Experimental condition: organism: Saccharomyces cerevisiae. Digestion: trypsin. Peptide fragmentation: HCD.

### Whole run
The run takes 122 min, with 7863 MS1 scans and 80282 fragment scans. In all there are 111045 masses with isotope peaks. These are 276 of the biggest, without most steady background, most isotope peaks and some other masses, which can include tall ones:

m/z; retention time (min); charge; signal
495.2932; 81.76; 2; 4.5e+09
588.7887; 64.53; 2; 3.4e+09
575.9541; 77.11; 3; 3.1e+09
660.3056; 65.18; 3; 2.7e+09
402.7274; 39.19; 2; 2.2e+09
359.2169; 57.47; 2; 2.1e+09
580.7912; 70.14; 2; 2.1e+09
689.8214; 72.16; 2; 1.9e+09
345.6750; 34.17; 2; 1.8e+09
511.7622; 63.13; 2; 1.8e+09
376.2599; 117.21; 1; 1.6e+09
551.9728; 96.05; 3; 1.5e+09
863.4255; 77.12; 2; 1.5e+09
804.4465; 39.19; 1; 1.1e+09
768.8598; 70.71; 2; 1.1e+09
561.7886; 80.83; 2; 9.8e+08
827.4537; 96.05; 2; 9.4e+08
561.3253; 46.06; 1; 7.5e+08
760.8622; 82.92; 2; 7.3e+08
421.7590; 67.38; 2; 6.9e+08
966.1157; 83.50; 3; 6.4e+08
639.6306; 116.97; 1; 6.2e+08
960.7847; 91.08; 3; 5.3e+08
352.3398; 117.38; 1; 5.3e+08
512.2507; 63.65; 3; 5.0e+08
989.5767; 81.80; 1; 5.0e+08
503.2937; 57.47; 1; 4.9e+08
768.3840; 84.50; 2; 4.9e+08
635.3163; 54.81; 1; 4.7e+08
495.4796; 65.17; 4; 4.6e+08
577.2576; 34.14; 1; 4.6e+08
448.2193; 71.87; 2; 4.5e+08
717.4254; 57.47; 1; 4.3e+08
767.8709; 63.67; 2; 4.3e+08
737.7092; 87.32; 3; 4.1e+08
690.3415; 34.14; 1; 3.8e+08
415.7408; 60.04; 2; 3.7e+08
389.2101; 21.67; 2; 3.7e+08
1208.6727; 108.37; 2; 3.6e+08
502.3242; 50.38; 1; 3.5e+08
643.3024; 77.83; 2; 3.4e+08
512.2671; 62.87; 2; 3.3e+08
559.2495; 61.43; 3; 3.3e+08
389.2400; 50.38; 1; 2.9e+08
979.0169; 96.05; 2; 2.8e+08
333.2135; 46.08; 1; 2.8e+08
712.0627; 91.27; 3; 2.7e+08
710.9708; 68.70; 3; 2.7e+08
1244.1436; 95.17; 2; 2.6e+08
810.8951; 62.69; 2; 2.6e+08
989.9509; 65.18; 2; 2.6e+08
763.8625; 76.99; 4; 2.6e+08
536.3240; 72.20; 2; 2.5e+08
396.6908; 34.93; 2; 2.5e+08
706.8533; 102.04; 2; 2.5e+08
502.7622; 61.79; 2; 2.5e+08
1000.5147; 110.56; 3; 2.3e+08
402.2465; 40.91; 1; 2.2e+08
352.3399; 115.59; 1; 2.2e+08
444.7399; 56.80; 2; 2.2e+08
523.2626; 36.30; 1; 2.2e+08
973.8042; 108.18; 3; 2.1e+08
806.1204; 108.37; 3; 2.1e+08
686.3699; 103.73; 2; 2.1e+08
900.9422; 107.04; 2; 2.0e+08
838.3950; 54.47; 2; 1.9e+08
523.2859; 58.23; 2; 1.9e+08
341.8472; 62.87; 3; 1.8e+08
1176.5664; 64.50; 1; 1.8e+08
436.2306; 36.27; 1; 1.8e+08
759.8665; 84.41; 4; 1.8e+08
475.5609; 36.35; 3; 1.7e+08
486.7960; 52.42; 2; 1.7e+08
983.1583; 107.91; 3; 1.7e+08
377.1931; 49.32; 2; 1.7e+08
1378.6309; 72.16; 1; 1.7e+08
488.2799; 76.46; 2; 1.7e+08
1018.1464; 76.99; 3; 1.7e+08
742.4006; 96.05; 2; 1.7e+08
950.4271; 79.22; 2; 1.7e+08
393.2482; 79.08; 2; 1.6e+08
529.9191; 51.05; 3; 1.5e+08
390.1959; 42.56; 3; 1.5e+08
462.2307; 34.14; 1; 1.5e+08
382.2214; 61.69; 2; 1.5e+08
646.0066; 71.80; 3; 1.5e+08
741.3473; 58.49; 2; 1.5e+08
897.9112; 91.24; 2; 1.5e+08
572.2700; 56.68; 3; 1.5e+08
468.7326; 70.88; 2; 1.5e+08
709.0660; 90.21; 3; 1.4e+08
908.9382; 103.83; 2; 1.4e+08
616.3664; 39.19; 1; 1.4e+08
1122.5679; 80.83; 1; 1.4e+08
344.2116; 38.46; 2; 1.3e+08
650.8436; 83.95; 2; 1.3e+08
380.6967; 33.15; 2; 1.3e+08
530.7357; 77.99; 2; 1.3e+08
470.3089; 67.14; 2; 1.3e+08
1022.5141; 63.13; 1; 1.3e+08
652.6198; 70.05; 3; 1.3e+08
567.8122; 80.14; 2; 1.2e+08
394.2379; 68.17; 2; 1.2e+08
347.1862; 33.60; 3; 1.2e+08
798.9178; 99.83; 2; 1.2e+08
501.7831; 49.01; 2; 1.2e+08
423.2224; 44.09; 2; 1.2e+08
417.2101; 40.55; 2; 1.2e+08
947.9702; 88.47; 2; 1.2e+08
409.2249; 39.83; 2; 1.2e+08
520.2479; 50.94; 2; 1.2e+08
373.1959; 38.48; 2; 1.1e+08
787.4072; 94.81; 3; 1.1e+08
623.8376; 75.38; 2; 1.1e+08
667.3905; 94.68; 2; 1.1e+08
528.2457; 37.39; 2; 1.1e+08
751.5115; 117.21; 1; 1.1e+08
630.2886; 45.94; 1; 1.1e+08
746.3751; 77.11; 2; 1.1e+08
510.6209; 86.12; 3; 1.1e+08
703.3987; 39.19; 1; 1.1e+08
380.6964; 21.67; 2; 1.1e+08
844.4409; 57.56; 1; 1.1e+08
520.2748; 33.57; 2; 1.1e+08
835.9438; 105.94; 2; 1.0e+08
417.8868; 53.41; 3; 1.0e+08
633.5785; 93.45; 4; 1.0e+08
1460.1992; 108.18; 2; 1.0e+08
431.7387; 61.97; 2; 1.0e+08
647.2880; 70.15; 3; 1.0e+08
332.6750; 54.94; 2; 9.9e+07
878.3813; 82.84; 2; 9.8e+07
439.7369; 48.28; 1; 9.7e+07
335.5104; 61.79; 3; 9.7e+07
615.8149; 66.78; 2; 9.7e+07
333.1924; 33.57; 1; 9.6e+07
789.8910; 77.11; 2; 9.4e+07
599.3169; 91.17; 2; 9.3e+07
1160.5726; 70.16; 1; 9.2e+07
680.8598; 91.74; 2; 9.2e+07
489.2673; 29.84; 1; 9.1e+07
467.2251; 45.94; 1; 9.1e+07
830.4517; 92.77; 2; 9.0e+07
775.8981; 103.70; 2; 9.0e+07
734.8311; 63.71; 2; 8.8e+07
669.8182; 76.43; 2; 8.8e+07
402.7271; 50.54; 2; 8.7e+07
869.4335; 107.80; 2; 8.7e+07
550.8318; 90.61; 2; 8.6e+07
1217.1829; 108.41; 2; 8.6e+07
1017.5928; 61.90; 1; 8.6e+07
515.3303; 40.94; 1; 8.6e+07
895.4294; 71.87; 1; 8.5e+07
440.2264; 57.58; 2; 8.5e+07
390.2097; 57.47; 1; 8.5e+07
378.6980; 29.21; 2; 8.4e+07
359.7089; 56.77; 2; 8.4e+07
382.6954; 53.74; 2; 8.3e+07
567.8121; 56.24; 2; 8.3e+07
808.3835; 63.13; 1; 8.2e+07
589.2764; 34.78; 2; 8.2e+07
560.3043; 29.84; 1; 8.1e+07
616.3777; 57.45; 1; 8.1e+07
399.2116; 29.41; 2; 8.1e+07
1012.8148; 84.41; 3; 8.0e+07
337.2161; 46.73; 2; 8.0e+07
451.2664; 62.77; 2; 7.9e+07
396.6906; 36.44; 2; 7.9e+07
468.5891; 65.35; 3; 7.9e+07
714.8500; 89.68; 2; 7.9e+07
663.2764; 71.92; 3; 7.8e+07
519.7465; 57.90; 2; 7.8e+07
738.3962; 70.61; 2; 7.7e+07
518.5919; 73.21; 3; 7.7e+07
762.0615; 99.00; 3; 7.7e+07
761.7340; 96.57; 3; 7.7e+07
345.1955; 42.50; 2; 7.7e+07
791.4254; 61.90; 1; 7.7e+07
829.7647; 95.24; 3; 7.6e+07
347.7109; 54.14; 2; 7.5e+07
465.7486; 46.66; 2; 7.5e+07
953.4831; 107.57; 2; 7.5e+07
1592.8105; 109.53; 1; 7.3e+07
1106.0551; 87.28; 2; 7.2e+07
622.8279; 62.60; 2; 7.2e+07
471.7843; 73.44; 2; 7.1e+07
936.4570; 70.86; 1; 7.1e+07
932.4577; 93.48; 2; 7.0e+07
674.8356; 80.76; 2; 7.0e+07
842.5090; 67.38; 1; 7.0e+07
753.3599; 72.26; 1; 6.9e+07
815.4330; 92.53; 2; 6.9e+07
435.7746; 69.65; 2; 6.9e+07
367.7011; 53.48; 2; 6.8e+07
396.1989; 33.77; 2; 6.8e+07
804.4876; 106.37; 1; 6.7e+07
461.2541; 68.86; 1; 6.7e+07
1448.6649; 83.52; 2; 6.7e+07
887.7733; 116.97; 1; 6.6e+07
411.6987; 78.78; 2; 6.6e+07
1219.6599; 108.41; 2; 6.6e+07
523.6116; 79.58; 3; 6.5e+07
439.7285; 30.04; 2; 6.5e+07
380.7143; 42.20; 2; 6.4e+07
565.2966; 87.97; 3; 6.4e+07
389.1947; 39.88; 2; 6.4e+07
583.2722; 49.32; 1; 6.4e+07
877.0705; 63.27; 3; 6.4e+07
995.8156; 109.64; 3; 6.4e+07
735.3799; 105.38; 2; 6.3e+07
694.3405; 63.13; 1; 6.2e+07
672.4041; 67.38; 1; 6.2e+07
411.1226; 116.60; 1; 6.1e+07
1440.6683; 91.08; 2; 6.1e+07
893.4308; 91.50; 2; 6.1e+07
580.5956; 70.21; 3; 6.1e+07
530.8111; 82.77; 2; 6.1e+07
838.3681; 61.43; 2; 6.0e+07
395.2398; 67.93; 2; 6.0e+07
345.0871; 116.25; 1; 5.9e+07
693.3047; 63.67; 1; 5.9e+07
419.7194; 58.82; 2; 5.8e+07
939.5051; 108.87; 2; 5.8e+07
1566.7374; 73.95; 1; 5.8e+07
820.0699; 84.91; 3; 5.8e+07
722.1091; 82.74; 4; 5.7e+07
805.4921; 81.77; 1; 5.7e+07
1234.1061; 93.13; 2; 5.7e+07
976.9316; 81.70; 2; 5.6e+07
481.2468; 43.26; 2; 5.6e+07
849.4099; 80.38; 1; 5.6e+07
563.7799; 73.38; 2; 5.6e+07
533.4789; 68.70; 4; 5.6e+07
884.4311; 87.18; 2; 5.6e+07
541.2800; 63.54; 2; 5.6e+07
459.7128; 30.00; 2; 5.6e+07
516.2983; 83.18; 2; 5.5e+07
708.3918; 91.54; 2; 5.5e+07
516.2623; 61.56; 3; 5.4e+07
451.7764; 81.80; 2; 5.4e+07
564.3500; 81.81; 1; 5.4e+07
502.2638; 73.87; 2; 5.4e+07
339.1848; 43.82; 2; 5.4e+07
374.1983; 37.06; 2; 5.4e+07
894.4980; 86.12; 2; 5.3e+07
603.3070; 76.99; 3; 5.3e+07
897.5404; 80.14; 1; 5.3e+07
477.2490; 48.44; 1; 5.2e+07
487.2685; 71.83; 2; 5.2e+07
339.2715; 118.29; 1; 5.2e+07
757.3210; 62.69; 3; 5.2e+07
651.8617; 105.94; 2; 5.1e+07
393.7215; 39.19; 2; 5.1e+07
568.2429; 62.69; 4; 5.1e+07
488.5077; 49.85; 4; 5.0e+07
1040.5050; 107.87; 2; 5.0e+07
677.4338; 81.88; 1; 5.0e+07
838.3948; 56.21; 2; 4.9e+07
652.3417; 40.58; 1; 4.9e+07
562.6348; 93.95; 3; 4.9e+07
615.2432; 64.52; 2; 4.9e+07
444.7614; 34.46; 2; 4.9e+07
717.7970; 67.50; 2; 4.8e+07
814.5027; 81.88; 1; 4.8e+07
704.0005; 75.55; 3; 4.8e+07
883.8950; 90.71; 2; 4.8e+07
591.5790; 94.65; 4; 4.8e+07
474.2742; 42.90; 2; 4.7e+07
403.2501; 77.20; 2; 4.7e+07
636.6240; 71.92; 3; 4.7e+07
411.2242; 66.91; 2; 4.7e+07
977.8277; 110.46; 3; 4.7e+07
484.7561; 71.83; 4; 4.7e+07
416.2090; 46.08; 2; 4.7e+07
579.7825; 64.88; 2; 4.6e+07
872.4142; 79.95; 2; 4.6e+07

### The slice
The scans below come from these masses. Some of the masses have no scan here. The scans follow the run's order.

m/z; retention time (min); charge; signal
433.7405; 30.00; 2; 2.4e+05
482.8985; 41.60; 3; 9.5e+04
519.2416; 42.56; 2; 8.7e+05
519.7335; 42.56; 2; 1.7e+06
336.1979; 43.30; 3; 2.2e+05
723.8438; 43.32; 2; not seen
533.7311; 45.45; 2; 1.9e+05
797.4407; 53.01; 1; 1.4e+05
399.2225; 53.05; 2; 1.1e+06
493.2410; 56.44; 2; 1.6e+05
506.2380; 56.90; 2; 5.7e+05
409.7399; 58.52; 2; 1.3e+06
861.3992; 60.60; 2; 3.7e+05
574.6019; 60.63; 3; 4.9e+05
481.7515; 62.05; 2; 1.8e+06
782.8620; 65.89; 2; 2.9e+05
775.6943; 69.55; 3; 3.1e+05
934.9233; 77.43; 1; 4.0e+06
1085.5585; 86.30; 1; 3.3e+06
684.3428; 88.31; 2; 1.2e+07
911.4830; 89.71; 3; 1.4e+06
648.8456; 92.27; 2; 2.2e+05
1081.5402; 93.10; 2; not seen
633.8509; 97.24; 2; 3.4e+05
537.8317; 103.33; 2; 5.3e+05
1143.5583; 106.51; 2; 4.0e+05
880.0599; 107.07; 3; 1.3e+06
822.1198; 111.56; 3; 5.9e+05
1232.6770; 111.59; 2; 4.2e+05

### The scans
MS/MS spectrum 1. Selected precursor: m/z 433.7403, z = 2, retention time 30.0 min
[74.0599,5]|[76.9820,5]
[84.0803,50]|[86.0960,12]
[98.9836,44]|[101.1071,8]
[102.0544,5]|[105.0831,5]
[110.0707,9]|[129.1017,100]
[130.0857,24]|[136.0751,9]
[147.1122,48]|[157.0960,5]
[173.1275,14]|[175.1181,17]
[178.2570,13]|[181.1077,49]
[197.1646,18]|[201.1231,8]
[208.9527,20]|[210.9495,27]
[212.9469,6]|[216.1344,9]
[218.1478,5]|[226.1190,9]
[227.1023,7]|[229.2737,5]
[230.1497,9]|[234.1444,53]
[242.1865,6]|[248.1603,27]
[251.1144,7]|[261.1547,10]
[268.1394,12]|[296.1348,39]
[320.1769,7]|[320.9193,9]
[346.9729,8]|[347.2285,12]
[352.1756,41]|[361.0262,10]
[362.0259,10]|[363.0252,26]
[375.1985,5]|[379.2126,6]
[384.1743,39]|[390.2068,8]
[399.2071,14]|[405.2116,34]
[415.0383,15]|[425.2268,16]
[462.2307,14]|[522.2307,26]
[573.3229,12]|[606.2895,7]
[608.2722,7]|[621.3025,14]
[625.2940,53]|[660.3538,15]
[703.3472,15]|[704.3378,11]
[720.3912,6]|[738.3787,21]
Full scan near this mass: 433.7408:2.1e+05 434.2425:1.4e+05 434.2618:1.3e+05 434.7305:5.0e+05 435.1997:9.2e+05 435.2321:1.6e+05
Best hit: KIYSNNK
Assignment confidence: 0.99
Peak assignments: 147.11 (y1); 261.15 (y2); 375.20 (y3); 462.23 (y4); 625.29 (y5); 738.38 (y6); 242.19 (b2); 129.10 (y1-18); 130.09 (y1-17); 608.27 (y5-17); 703.35 (b6-17); 352.18 (b6-17^2); 101.11 (a1); 425.23 (parent-17^2); 84.08 (imm(K-17)); 86.10 (imm(L/I)); 136.08 (imm(Y))

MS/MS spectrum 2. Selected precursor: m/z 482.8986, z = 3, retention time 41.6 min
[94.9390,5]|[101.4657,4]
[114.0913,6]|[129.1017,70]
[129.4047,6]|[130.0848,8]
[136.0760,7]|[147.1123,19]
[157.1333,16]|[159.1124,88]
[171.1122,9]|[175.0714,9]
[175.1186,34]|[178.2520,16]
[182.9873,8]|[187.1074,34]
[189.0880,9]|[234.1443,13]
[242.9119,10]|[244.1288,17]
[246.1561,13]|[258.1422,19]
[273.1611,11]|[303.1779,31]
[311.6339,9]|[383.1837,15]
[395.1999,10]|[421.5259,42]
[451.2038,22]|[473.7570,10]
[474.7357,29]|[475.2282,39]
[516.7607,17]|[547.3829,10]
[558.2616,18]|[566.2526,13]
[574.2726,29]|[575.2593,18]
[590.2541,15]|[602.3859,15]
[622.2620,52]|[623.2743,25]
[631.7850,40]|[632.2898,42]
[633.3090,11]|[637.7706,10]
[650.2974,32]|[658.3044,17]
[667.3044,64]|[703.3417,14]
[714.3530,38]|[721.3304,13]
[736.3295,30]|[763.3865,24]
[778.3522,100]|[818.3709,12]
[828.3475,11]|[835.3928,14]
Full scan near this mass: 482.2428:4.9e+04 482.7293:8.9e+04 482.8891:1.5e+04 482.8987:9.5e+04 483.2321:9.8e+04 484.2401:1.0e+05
Best hit: IAN[Deamidated]DKDDEVRDR
Assignment confidence: 0.99
Peak assignments: 175.12 (y1); 273.16 (y4^2); 395.20 (y6^2); 516.76 (y8^2); 574.27 (y9^2); 383.18 (y9^3); 631.79 (y10^2); 421.53 (y10^3); 667.30 (y11^2); 658.30 (b6); 623.27 (y10-17^2); 157.13 (a2); 632.29 (y10^2 13C)

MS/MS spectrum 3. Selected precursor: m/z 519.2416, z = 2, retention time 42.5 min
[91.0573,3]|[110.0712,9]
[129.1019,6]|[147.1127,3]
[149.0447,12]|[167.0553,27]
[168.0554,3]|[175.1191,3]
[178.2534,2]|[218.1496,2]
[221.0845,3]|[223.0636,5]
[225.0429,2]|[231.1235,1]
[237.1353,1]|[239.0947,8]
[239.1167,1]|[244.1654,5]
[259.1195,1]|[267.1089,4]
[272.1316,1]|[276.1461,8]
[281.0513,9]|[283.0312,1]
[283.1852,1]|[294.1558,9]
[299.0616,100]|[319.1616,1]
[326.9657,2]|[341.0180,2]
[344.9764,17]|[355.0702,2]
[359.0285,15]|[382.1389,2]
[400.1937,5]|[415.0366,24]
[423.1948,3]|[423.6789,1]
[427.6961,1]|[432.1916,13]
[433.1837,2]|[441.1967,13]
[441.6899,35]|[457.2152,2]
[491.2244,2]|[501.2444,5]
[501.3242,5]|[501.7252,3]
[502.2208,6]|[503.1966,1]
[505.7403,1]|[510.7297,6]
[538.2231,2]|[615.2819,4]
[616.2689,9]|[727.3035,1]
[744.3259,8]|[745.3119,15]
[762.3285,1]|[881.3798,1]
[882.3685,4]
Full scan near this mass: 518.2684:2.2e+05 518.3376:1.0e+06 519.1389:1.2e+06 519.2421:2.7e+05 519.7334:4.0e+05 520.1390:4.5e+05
Best hit: GVHQDPNDR
Assignment confidence: 0.50
Not ruled out: GHVQDPNDR, probability 0.25
Peak assignments (top candidate): 175.12 (y1); 501.24 (y4); 616.27 (y5); 744.33 (y6); 881.38 (y7); 441.20 (y7^2); 294.16 (b3); 272.13 (y2-18); 727.30 (y6-17); 276.15 (b3-18); 129.10 (a2); 510.73 (parent-17^2); 110.07 (imm(H))

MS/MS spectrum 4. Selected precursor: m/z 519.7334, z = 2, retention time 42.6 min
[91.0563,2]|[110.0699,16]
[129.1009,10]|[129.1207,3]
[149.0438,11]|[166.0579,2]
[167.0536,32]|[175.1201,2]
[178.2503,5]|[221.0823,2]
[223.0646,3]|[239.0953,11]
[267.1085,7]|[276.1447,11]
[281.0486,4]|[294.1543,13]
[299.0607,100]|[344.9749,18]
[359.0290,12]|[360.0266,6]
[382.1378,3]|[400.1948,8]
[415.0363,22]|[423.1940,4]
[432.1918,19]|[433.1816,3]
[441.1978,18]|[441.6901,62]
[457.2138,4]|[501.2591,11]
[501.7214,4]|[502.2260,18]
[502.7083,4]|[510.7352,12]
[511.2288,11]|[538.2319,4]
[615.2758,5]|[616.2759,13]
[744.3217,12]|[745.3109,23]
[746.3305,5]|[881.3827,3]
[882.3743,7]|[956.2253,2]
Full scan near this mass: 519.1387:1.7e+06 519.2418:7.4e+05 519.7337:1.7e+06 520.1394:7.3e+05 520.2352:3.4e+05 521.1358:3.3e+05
Best hit: GVHQ[Deamidated]DPNDR
Assignment confidence: 0.75
Peak assignments: 175.12 (y1); 616.28 (y5); 745.31 (y6); 882.37 (y7); 441.69 (y7^2); 294.15 (b3); 423.19 (b4); 538.23 (b5); 433.18 (y7-17^2); 276.14 (b3-18); 129.10 (a2); 510.74 (parent-18^2); 511.23 (parent-17^2); 382.14 (internal HQ[Deamidated]D); 110.07 (imm(H))

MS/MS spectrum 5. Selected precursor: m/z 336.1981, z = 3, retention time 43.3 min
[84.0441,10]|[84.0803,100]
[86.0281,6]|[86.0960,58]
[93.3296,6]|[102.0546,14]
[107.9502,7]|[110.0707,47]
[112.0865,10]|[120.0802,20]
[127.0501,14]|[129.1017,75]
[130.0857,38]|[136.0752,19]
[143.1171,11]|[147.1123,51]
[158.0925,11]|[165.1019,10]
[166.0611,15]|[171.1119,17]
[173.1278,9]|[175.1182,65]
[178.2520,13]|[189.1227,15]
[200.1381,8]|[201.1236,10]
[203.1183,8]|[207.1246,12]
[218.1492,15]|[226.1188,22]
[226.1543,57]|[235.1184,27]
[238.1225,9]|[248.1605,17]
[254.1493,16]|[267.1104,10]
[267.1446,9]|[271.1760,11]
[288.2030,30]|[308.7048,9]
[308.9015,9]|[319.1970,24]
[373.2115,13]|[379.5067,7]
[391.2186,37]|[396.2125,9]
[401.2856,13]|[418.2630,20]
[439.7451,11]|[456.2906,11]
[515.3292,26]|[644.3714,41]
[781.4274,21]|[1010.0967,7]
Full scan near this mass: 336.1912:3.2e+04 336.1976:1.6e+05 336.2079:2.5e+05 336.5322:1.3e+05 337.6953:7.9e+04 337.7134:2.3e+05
Best hit: KPHENILR
Assignment confidence: 0.99
Peak assignments: 175.12 (y1); 288.20 (y2); 401.29 (y3); 515.33 (y4); 644.37 (y5); 781.43 (y6); 391.22 (y6^2); 439.75 (y7^2); 226.15 (b2); 158.09 (y1-17); 271.18 (y2-17); 84.04 (imm(E-18)); 84.08 (imm(K-17)); 86.10 (imm(L/I)); 102.05 (imm(E)); 110.07 (imm(H)); 112.09 (imm(R-17))

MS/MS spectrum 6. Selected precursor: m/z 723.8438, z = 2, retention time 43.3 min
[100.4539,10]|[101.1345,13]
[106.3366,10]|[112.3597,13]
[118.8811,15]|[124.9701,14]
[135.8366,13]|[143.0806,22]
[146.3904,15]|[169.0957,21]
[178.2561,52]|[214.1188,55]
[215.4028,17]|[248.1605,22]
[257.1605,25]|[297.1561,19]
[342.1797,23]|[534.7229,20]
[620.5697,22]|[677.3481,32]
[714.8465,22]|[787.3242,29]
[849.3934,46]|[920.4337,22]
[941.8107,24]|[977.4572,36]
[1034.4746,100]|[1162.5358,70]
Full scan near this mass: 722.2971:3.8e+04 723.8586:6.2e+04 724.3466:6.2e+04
Best hit: AAAAGAGGAGDSGDAVTK
Assignment confidence: 0.99
Peak assignments: 248.16 (y2); 677.35 (y7); 849.39 (y9); 920.43 (y10); 977.46 (y11); 1034.47 (y12); 1162.54 (y14); 143.08 (b2); 214.12 (b3); 342.18 (b5); 714.85 (parent-18^2)

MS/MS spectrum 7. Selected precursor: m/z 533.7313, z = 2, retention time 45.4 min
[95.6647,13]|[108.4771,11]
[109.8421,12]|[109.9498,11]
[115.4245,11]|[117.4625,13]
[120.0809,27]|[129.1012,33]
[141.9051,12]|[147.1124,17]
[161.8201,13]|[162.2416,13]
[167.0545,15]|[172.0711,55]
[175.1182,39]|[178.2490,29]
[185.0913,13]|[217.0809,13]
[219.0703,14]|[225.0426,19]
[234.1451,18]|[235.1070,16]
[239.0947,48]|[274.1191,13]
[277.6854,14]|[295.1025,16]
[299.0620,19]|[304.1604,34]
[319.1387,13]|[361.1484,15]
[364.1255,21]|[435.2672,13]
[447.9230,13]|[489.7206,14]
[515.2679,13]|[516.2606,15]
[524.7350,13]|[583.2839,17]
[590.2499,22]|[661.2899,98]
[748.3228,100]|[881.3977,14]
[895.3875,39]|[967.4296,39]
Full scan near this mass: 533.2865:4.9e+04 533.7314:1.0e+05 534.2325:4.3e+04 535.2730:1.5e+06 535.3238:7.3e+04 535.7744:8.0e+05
Best hit: GNFSGANDER
Assignment confidence: 0.99
Peak assignments: 175.12 (y1); 304.16 (y2); 661.29 (y6); 748.32 (y7); 895.39 (y8); 172.07 (b2); 319.14 (b3); 235.11 (internal FS); 120.08 (imm(F))

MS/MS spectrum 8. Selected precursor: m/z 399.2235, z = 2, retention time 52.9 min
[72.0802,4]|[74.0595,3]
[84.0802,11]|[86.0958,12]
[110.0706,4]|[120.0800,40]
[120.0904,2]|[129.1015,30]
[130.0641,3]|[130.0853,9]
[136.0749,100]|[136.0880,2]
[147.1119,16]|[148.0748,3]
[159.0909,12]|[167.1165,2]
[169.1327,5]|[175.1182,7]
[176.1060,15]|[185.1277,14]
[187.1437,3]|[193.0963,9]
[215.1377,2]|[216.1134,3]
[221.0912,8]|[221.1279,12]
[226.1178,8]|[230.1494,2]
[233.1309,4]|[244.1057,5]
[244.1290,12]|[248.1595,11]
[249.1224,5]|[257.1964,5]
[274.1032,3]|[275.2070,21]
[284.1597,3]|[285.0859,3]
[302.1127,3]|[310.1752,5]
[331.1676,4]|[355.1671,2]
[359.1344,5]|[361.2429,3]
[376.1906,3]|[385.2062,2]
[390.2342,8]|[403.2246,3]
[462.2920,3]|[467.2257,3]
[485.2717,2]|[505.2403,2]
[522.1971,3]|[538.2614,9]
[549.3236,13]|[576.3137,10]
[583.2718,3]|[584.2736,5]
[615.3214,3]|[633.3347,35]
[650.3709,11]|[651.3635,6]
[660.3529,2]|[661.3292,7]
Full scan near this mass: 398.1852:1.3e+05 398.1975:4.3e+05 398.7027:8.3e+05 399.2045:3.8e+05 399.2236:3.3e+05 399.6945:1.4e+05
Best hit: FTSTITK
Assignment confidence: 0.99
Peak assignments: 147.11 (y1); 248.16 (y2); 361.24 (y3); 462.29 (y4); 549.32 (y5); 650.37 (y6); 249.12 (b2); 129.10 (y1-18); 130.09 (y1-17); 230.15 (y2-18); 221.13 (a2); 74.06 (imm(T)); 84.08 (imm(K-17)); 86.10 (imm(L/I)); 120.08 (imm(F))

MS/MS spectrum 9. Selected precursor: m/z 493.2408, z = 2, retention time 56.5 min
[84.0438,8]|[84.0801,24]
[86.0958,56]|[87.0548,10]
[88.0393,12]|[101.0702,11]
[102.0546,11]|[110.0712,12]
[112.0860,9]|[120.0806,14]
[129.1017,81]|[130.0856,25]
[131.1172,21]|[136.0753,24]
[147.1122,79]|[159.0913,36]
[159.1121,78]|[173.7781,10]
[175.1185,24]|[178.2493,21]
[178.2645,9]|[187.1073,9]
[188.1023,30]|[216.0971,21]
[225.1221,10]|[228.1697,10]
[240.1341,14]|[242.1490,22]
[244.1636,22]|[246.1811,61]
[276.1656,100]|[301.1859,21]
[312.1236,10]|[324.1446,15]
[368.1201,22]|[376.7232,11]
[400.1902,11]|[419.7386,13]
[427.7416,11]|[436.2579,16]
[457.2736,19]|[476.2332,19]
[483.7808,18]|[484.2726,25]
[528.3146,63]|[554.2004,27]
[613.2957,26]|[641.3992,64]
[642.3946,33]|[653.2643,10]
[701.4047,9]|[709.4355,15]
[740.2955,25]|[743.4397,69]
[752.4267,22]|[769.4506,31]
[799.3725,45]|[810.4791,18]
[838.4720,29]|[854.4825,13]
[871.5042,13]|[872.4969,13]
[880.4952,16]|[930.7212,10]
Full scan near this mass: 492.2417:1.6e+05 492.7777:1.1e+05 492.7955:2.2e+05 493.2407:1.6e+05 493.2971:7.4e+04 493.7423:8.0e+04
Best hit: SVWHDDVK
Assignment confidence: 0.99
Peak assignments: 147.11 (y1); 246.18 (y2); 476.23 (y4); 613.30 (y5); 799.37 (y6); 400.19 (y6^2); 187.11 (b2); 740.30 (b6); 129.10 (y1-18); 130.09 (y1-17); 228.17 (y2-18); 159.11 (a2); 368.12 (internal HDD); 554.20 (internal WHDD); 84.08 (imm(K-17)); 88.04 (imm(D)); 110.07 (imm(H)); 159.09 (imm(W))
Another precursor seems to contribute: NTQLAGVGPK, charge 2, m/z 492.78; its peaks: 216.10 (b2); 244.16 (y2); 301.19 (y3); 457.27 (y5); 528.31 (y6); 641.40 (y7); 769.45 (y8)

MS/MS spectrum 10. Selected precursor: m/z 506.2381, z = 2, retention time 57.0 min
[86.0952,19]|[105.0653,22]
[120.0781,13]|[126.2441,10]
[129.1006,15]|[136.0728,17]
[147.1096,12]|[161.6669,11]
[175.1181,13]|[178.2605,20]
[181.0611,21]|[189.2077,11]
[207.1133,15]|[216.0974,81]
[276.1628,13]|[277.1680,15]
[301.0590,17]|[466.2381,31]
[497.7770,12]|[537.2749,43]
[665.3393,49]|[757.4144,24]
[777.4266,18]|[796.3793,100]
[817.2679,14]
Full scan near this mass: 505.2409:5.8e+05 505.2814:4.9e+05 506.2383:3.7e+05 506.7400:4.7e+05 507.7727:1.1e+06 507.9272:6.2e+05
Best hit: SQMQAGFSR
Assignment confidence: 0.99
Peak assignments: 175.12 (y1); 466.24 (y4); 537.27 (y5); 665.34 (y6); 796.38 (y7); 216.10 (b2); 120.08 (imm(F))

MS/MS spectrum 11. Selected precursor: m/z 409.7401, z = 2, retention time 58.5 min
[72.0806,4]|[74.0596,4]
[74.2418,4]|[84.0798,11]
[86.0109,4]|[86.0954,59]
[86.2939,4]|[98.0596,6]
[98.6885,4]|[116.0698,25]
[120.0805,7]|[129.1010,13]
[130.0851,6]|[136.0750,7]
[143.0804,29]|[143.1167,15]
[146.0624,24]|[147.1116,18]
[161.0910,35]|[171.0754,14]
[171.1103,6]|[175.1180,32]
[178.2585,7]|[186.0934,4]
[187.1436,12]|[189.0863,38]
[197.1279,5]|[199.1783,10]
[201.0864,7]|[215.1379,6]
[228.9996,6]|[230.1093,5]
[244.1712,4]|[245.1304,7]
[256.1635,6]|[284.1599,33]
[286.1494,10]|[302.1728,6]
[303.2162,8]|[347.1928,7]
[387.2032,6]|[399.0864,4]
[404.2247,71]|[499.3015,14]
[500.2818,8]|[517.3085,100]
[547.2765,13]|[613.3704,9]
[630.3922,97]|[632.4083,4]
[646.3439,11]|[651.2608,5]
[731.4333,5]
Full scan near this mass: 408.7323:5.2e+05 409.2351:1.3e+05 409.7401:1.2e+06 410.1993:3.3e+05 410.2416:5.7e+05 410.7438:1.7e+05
Best hit: STLLTQR
Assignment confidence: 0.99
Peak assignments: 175.12 (y1); 404.22 (y3); 517.31 (y4); 630.39 (y5); 731.43 (y6); 189.09 (b2); 302.17 (b3); 286.15 (y2-17); 387.20 (y3-17); 499.30 (y4-18); 500.28 (y4-17); 613.37 (y5-17); 171.08 (b2-18); 284.16 (b3-18); 161.09 (a2); 187.14 (internal TL-28); 197.13 (internal TL-18); 215.14 (internal TL); 74.06 (imm(T)); 86.10 (imm(L/I))

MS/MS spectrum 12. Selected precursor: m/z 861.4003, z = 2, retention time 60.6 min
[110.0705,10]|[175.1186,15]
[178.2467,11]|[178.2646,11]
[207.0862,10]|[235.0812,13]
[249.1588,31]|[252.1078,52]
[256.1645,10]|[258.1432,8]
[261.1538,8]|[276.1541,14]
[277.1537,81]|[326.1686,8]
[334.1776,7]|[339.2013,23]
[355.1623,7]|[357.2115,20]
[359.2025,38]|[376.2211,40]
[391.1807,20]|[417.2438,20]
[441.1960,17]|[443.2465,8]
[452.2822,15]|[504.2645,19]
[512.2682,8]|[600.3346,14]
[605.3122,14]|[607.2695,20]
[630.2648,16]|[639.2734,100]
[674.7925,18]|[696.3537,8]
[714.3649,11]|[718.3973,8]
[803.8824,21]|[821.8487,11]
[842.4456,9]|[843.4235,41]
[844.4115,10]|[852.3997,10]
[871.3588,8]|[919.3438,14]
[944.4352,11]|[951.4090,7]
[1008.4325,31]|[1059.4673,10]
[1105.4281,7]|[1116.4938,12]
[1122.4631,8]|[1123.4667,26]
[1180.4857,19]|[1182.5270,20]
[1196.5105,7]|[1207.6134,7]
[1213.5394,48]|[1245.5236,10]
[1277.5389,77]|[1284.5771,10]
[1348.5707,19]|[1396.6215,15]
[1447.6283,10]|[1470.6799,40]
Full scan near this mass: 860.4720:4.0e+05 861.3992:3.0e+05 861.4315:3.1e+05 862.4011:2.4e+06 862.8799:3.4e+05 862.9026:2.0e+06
Best hit: HNPQEC[+71.0371]LDNPELNK
Assignment confidence: 0.90
Peak assignments: 261.15 (y2); 600.33 (y5); 714.36 (y6); 1470.68 (y12); 252.11 (b2); 1008.43 (b8); 1122.46 (b9); 1348.57 (b11); 674.79 (b11^2); 357.21 (y3-17); 696.35 (y6-18); 235.08 (b2-17); 1105.43 (b9-17); 852.40 (parent-18^2); 355.16 (internal PQE); 110.07 (imm(H))

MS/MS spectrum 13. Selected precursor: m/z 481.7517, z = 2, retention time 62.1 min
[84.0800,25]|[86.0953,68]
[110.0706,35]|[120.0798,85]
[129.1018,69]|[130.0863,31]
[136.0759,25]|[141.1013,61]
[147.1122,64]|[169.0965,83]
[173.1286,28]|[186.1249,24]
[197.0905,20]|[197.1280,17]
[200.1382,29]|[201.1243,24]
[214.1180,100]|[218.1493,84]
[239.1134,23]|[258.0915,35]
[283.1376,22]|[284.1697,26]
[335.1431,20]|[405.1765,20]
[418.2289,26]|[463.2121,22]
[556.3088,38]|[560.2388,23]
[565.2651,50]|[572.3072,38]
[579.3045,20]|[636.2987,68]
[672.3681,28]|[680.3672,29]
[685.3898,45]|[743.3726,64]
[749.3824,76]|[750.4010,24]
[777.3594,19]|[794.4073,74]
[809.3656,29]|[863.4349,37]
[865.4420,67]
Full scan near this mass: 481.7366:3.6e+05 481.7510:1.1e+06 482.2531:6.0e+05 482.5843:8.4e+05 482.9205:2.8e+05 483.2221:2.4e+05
Best hit: VNLAM[Oxidation]N[Deamidated]VGK
Assignment confidence: 0.95
Peak assignments: 147.11 (y1); 418.23 (y4); 565.27 (y5); 283.14 (y5^2); 636.30 (y6); 749.38 (y7); 863.43 (y8); 214.12 (b2); 129.10 (y1-18); 130.09 (y1-17); 685.39 (y7-64); 197.09 (b2-17); 186.12 (a2); 84.08 (imm(K-17)); 86.10 (imm(L/I))

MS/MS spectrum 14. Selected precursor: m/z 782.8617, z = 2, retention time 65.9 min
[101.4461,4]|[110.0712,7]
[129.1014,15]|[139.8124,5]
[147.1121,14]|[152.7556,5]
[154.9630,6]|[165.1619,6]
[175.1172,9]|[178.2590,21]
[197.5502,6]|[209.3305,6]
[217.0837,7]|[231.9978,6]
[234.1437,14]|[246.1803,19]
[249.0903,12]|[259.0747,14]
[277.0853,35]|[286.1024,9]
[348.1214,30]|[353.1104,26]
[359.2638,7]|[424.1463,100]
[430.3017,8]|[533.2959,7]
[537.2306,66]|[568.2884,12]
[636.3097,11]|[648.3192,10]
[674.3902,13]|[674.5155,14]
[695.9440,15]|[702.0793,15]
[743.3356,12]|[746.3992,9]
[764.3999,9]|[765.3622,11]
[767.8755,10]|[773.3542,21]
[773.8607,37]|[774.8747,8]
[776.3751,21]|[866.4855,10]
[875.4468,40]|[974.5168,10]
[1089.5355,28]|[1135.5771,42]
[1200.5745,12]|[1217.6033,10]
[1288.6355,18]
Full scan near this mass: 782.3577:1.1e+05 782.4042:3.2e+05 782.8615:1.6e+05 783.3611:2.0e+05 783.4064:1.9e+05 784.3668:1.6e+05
Best hit: M[Oxidation]EAQDVVQDDALSK
Assignment confidence: 0.99
Peak assignments: 147.11 (y1); 234.14 (y2); 533.30 (y5); 648.32 (y6); 776.38 (y7); 875.45 (y8); 974.52 (y9); 1089.54 (y10); 1217.60 (y11); 1288.64 (y12); 277.09 (b2); 348.12 (b3); 129.10 (y1-18); 1200.57 (y11-17); 636.31 (y12-17^2); 259.07 (b2-18); 249.09 (a2); 773.86 (parent-18^2)

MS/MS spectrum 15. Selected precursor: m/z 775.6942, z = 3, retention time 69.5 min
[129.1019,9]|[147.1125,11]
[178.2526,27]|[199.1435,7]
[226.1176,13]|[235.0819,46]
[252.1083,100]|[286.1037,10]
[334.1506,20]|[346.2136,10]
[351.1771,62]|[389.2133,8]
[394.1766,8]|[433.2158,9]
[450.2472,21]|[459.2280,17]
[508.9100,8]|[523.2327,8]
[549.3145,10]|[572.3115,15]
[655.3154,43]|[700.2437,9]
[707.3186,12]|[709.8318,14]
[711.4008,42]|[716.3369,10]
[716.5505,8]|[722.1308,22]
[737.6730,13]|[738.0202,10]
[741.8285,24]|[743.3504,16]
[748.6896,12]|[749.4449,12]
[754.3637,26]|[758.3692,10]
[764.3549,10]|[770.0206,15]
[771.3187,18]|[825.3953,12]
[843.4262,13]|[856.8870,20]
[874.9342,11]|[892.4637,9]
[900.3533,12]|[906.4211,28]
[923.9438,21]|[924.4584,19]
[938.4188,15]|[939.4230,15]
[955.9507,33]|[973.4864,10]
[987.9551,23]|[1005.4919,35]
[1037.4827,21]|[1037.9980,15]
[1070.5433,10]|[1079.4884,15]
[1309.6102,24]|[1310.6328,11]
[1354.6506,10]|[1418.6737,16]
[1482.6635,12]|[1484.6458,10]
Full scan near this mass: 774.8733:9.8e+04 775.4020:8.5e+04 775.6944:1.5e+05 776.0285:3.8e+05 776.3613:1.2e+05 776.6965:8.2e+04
Best hit: NHVVVFM[Oxidation]PEIDKETM[Dioxidation]GGSMR
Assignment confidence: 0.25
Not ruled out: NHVVVFM[Oxidation]PEIDKETMGGSM[Dioxidation]R, probability 0.10
Peak assignments (top candidate): 771.32 (y7); 900.35 (y8); 1482.66 (y13); 741.83 (y13^2); 987.96 (y17^2); 1037.48 (y18^2); 252.11 (b2); 351.18 (b3); 450.25 (b4); 549.31 (b5); 843.43 (b7); 938.42 (b16^2); 955.95 (y17-64^2); 1005.49 (y18-64^2); 235.08 (b2-17); 334.15 (b3-17); 433.22 (b4-17); 825.40 (b7-18); 754.36 (parent-64^3); 770.02 (parent-17^3); 346.21 (internal VVF); 394.18 (internal VFM[Oxidation])

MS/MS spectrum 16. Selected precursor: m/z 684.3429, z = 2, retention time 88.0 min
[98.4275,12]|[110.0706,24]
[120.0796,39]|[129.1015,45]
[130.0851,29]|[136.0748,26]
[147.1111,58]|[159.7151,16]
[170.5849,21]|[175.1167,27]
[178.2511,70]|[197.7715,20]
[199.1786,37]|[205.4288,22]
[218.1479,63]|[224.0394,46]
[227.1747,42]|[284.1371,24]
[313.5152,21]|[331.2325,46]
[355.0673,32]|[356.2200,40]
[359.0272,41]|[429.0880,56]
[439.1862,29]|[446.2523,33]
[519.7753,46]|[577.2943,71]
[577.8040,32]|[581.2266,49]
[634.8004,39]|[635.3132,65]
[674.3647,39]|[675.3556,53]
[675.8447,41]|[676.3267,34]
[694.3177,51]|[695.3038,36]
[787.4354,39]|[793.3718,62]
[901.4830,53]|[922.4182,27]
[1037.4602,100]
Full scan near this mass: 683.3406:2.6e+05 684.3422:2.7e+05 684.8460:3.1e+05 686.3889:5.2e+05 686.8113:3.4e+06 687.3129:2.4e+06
Best hit: VDDHNLVEDLAK
Assignment confidence: 0.99
Peak assignments: 147.11 (y1); 218.15 (y2); 331.23 (y3); 446.25 (y4); 674.36 (y6); 787.44 (y7); 901.48 (y8); 519.78 (y9^2); 577.29 (y10^2); 634.80 (y11^2); 581.23 (b5); 694.32 (b6); 793.37 (b7); 922.42 (b8); 1037.46 (b9); 129.10 (y1-18); 130.09 (y1-17); 110.07 (imm(H))

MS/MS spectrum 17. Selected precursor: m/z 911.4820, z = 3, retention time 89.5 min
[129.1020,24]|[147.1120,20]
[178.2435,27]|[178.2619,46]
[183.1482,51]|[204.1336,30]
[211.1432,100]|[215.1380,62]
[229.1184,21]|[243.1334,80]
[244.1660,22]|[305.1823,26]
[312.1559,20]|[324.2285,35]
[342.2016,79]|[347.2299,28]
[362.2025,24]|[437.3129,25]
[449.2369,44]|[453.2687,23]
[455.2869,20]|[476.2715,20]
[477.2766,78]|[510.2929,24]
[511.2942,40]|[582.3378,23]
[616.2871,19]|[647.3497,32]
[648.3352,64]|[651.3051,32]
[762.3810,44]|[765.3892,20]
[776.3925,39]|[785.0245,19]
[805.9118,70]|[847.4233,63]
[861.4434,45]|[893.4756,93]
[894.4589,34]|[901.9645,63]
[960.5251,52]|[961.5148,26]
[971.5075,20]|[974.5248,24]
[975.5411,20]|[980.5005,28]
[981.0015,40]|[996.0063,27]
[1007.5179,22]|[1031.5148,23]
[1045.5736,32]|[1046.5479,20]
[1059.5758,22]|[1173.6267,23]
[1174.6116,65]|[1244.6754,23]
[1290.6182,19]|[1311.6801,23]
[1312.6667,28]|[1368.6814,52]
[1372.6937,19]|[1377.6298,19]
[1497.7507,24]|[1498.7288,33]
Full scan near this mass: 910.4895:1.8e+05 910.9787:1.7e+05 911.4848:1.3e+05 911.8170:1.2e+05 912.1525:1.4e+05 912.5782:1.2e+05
Best hit: AIQQRAIMPIIEGHDVLAQAQSGTGK
Assignment confidence: 0.90
Peak assignments: 147.11 (y1); 204.13 (y2); 305.18 (y3); 362.20 (y4); 449.24 (y5); 648.34 (y7); 776.39 (y8); 847.42 (y9); 960.53 (y10); 1059.58 (y11); 1174.61 (y12); 1311.68 (y13); 1368.68 (y14); 1497.75 (y15); 805.91 (y16^2); 129.10 (y1-18); 901.96 (y18-18^2); 324.23 (internal PII); 453.27 (internal PIIE); 510.29 (internal PIIEG); 647.35 (internal PIIEGH)

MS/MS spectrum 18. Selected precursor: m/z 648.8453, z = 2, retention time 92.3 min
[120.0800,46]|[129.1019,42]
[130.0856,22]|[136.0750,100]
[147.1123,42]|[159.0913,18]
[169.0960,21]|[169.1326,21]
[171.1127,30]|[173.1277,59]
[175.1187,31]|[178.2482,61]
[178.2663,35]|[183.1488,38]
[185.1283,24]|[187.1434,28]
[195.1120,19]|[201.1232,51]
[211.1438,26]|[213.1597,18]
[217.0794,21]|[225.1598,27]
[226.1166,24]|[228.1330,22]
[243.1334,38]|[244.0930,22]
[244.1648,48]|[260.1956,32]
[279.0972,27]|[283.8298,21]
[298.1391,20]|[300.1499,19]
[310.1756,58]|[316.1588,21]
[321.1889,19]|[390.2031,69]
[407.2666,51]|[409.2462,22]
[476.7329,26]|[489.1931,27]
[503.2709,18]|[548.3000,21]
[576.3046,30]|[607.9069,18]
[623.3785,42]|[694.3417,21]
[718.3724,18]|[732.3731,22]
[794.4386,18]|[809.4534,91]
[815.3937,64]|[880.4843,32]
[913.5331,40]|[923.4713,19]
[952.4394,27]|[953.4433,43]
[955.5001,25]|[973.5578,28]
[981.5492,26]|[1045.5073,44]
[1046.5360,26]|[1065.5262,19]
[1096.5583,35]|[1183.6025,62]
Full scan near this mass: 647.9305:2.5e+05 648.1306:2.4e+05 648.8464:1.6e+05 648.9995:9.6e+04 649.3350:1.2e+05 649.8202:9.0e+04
Best hit: LSDTAWTIVYK
Assignment confidence: 0.99
Peak assignments: 147.11 (y1); 310.18 (y2); 409.25 (y3); 623.38 (y5); 809.45 (y6); 880.48 (y7); 981.55 (y8); 1096.56 (y9); 1183.60 (y10); 201.12 (b2); 129.10 (y1-18); 130.09 (y1-17); 298.14 (b3-18); 173.13 (a2); 136.08 (imm(Y)); 159.09 (imm(W))

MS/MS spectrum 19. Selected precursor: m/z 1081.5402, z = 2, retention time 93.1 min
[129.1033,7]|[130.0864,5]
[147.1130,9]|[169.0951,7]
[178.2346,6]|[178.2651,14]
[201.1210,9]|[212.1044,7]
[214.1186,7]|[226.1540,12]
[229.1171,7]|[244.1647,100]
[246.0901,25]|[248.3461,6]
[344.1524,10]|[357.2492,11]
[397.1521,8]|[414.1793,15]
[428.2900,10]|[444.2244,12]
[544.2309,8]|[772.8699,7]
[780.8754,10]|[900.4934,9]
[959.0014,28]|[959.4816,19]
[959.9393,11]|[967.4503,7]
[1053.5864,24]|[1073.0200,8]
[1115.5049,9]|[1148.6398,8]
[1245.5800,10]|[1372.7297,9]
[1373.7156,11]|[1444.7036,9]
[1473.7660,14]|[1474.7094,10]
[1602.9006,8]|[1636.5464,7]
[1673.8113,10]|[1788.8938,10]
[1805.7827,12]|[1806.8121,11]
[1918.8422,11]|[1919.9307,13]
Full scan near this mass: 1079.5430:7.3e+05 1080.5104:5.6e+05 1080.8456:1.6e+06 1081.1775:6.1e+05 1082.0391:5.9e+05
Best hit: MNPAFQTSHTFSIGSQALPK
Assignment confidence: 0.99
Peak assignments: 147.11 (y1); 244.16 (y2); 357.25 (y3); 428.29 (y4); 1148.64 (y11); 1372.73 (y13); 1473.77 (y14); 959.00 (y18^2); 246.09 (b2); 414.18 (b4); 1115.50 (b10); 129.10 (y1-18); 130.09 (y1-17); 226.15 (y2-18); 397.15 (b4-17); 544.23 (b5-17); 1073.02 (parent-17^2); 212.10 (internal NP); 444.22 (internal PAFQ)

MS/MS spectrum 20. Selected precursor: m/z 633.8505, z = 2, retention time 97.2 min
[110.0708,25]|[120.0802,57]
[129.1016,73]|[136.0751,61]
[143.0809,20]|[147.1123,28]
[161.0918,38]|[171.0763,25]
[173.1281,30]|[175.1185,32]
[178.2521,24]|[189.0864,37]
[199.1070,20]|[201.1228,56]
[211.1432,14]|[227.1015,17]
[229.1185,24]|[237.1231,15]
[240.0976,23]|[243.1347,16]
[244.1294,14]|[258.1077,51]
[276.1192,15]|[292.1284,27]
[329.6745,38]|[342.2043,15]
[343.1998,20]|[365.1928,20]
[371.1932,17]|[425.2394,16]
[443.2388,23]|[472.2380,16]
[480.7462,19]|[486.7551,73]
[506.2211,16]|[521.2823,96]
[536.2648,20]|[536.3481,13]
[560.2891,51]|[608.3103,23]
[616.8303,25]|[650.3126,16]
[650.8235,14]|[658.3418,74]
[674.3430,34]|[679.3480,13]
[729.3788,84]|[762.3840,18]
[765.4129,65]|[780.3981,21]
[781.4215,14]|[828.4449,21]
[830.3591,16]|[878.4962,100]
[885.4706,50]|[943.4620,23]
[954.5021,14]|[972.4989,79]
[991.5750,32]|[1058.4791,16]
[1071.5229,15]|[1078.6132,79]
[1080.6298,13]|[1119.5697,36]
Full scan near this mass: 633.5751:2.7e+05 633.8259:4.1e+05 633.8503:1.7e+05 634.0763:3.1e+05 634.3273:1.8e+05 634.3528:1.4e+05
Best hit: STSLLNDYLLK
Assignment confidence: 0.99
Peak assignments: 147.11 (y1); 536.35 (y4); 765.41 (y6); 878.50 (y7); 991.58 (y8); 1078.61 (y9); 189.09 (b2); 276.12 (b3); 129.10 (y1-18); 171.08 (b2-18); 258.11 (b3-18); 371.19 (b4-18); 161.09 (a2); 506.22 (internal LNDY); 136.08 (imm(Y))
Another precursor seems to contribute: LKDNHATYQLDLFSGVAHGFAAR, charge 4, m/z 633.58; its peaks: 175.12 (y1); 521.28 (y5); 608.31 (b5); 658.34 (y6); 679.35 (b6); 729.38 (y7); 780.40 (b7); 828.44 (y8); 885.47 (y9); 943.46 (b8); 972.50 (y10); 1071.52 (b9); 1119.57 (y11)

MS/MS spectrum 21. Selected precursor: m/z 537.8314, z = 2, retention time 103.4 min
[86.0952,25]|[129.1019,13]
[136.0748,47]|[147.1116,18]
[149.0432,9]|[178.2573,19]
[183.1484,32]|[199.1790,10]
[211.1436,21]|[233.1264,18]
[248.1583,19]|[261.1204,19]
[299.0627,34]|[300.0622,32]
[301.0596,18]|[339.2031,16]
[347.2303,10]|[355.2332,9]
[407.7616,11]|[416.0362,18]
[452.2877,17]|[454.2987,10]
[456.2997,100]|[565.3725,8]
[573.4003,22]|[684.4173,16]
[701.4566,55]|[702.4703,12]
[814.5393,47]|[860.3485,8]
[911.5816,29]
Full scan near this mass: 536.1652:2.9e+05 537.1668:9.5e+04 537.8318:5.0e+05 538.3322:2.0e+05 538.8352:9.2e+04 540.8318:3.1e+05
Best hit: YPIQLLVTK
Assignment confidence: 0.99
Peak assignments: 147.11 (y1); 248.16 (y2); 347.23 (y3); 573.40 (y5); 701.46 (y6); 814.54 (y7); 911.58 (y8); 456.30 (y8^2); 261.12 (b2); 129.10 (y1-18); 684.42 (y6-17); 233.13 (a2); 183.15 (internal PI-28); 211.14 (internal PI); 339.20 (internal PIQ); 355.23 (internal IQL); 452.29 (internal PIQL); 454.30 (internal QLLV); 565.37 (internal PIQLL); 86.10 (imm(L/I)); 136.07 (imm(Y))

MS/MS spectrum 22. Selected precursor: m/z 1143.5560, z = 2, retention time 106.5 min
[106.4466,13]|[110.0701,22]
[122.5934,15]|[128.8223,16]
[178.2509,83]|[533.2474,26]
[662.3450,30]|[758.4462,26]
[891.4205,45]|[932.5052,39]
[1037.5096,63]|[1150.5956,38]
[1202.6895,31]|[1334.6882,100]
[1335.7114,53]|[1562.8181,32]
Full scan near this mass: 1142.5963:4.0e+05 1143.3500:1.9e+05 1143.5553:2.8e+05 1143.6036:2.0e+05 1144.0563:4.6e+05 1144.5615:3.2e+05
Best hit: IDANYFNNPSLFIDLSGETR
Assignment confidence: 0.60
Peak assignments: 662.35 (y6); 1037.51 (y9); 1150.60 (y10); 1334.69 (y12)

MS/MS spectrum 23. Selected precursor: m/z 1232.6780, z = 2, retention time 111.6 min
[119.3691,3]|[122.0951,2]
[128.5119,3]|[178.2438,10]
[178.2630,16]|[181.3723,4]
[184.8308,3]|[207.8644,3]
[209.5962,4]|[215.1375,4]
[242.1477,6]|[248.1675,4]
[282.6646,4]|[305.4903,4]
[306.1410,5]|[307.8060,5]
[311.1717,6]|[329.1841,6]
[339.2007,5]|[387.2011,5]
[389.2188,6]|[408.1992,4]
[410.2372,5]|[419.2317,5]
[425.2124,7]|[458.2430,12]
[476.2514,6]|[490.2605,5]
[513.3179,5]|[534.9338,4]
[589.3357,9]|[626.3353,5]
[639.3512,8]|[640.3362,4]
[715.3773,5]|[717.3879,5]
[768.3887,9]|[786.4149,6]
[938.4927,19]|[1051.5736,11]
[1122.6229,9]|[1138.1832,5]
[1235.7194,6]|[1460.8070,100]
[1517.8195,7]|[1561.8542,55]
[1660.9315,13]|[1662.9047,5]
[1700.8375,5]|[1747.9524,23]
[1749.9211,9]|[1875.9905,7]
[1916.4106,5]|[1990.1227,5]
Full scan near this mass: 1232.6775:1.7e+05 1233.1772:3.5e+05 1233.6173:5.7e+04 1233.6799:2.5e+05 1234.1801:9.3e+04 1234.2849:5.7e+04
Best hit: AVASFLQSVTPQLALGLETLYSR
Assignment confidence: 0.99
Peak assignments: 425.21 (y3); 639.35 (y5); 768.39 (y6); 938.49 (y8); 1051.57 (y9); 1122.62 (y10); 1235.72 (y11); 1460.81 (y13); 1561.85 (y14); 1660.93 (y15); 1747.95 (y16); 1875.99 (y17); 242.15 (b3); 329.18 (b4); 476.25 (b5); 589.34 (b6); 717.39 (b7); 311.17 (b4-18); 458.24 (b5-18); 786.41 (b8-18); 215.14 (internal TL); 339.20 (internal PQL); 389.22 (internal FLQ); 410.24 (internal PQLA); 419.23 (internal ASFL)

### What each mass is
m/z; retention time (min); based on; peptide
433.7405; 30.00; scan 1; KIYSNNK
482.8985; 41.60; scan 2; IAN[Deamidated]DKDDEVRDR
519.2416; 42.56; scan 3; GVHQDPNDR (only a guess)
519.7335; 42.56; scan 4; GVHQ[Deamidated]DPNDR (uncertain)
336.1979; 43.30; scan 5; KPHENILR
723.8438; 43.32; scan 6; AAAAGAGGAGDSGDAVTK
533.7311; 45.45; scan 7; GNFSGANDER
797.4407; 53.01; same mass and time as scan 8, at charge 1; FTSTITK
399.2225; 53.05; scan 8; FTSTITK
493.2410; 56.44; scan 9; SVWHDDVK
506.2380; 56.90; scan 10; SQMQAGFSR
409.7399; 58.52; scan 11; STLLTQR
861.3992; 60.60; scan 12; HNPQEC[+71.0371]LDNPELNK
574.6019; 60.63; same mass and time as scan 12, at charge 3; HNPQEC[+71.0371]LDNPELNK
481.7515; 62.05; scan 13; VNLAM[Oxidation]N[Deamidated]VGK
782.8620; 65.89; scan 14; M[Oxidation]EAQDVVQDDALSK
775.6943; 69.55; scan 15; NHVVVFM[Oxidation]PEIDKETM[Dioxidation]GGSMR (only a guess)
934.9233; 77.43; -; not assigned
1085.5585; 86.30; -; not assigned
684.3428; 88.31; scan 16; VDDHNLVEDLAK
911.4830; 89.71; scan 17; AIQQRAIMPIIEGHDVLAQAQSGTGK
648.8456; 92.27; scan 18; LSDTAWTIVYK
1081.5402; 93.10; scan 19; MNPAFQTSHTFSIGSQALPK
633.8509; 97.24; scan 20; STSLLNDYLLK
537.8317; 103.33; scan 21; YPIQLLVTK
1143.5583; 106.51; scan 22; IDANYFNNPSLFIDLSGETR (uncertain)
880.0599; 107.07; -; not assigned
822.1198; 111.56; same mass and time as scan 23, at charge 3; AVASFLQSVTPQLALGLETLYSR
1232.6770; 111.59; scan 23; AVASFLQSVTPQLALGLETLYSR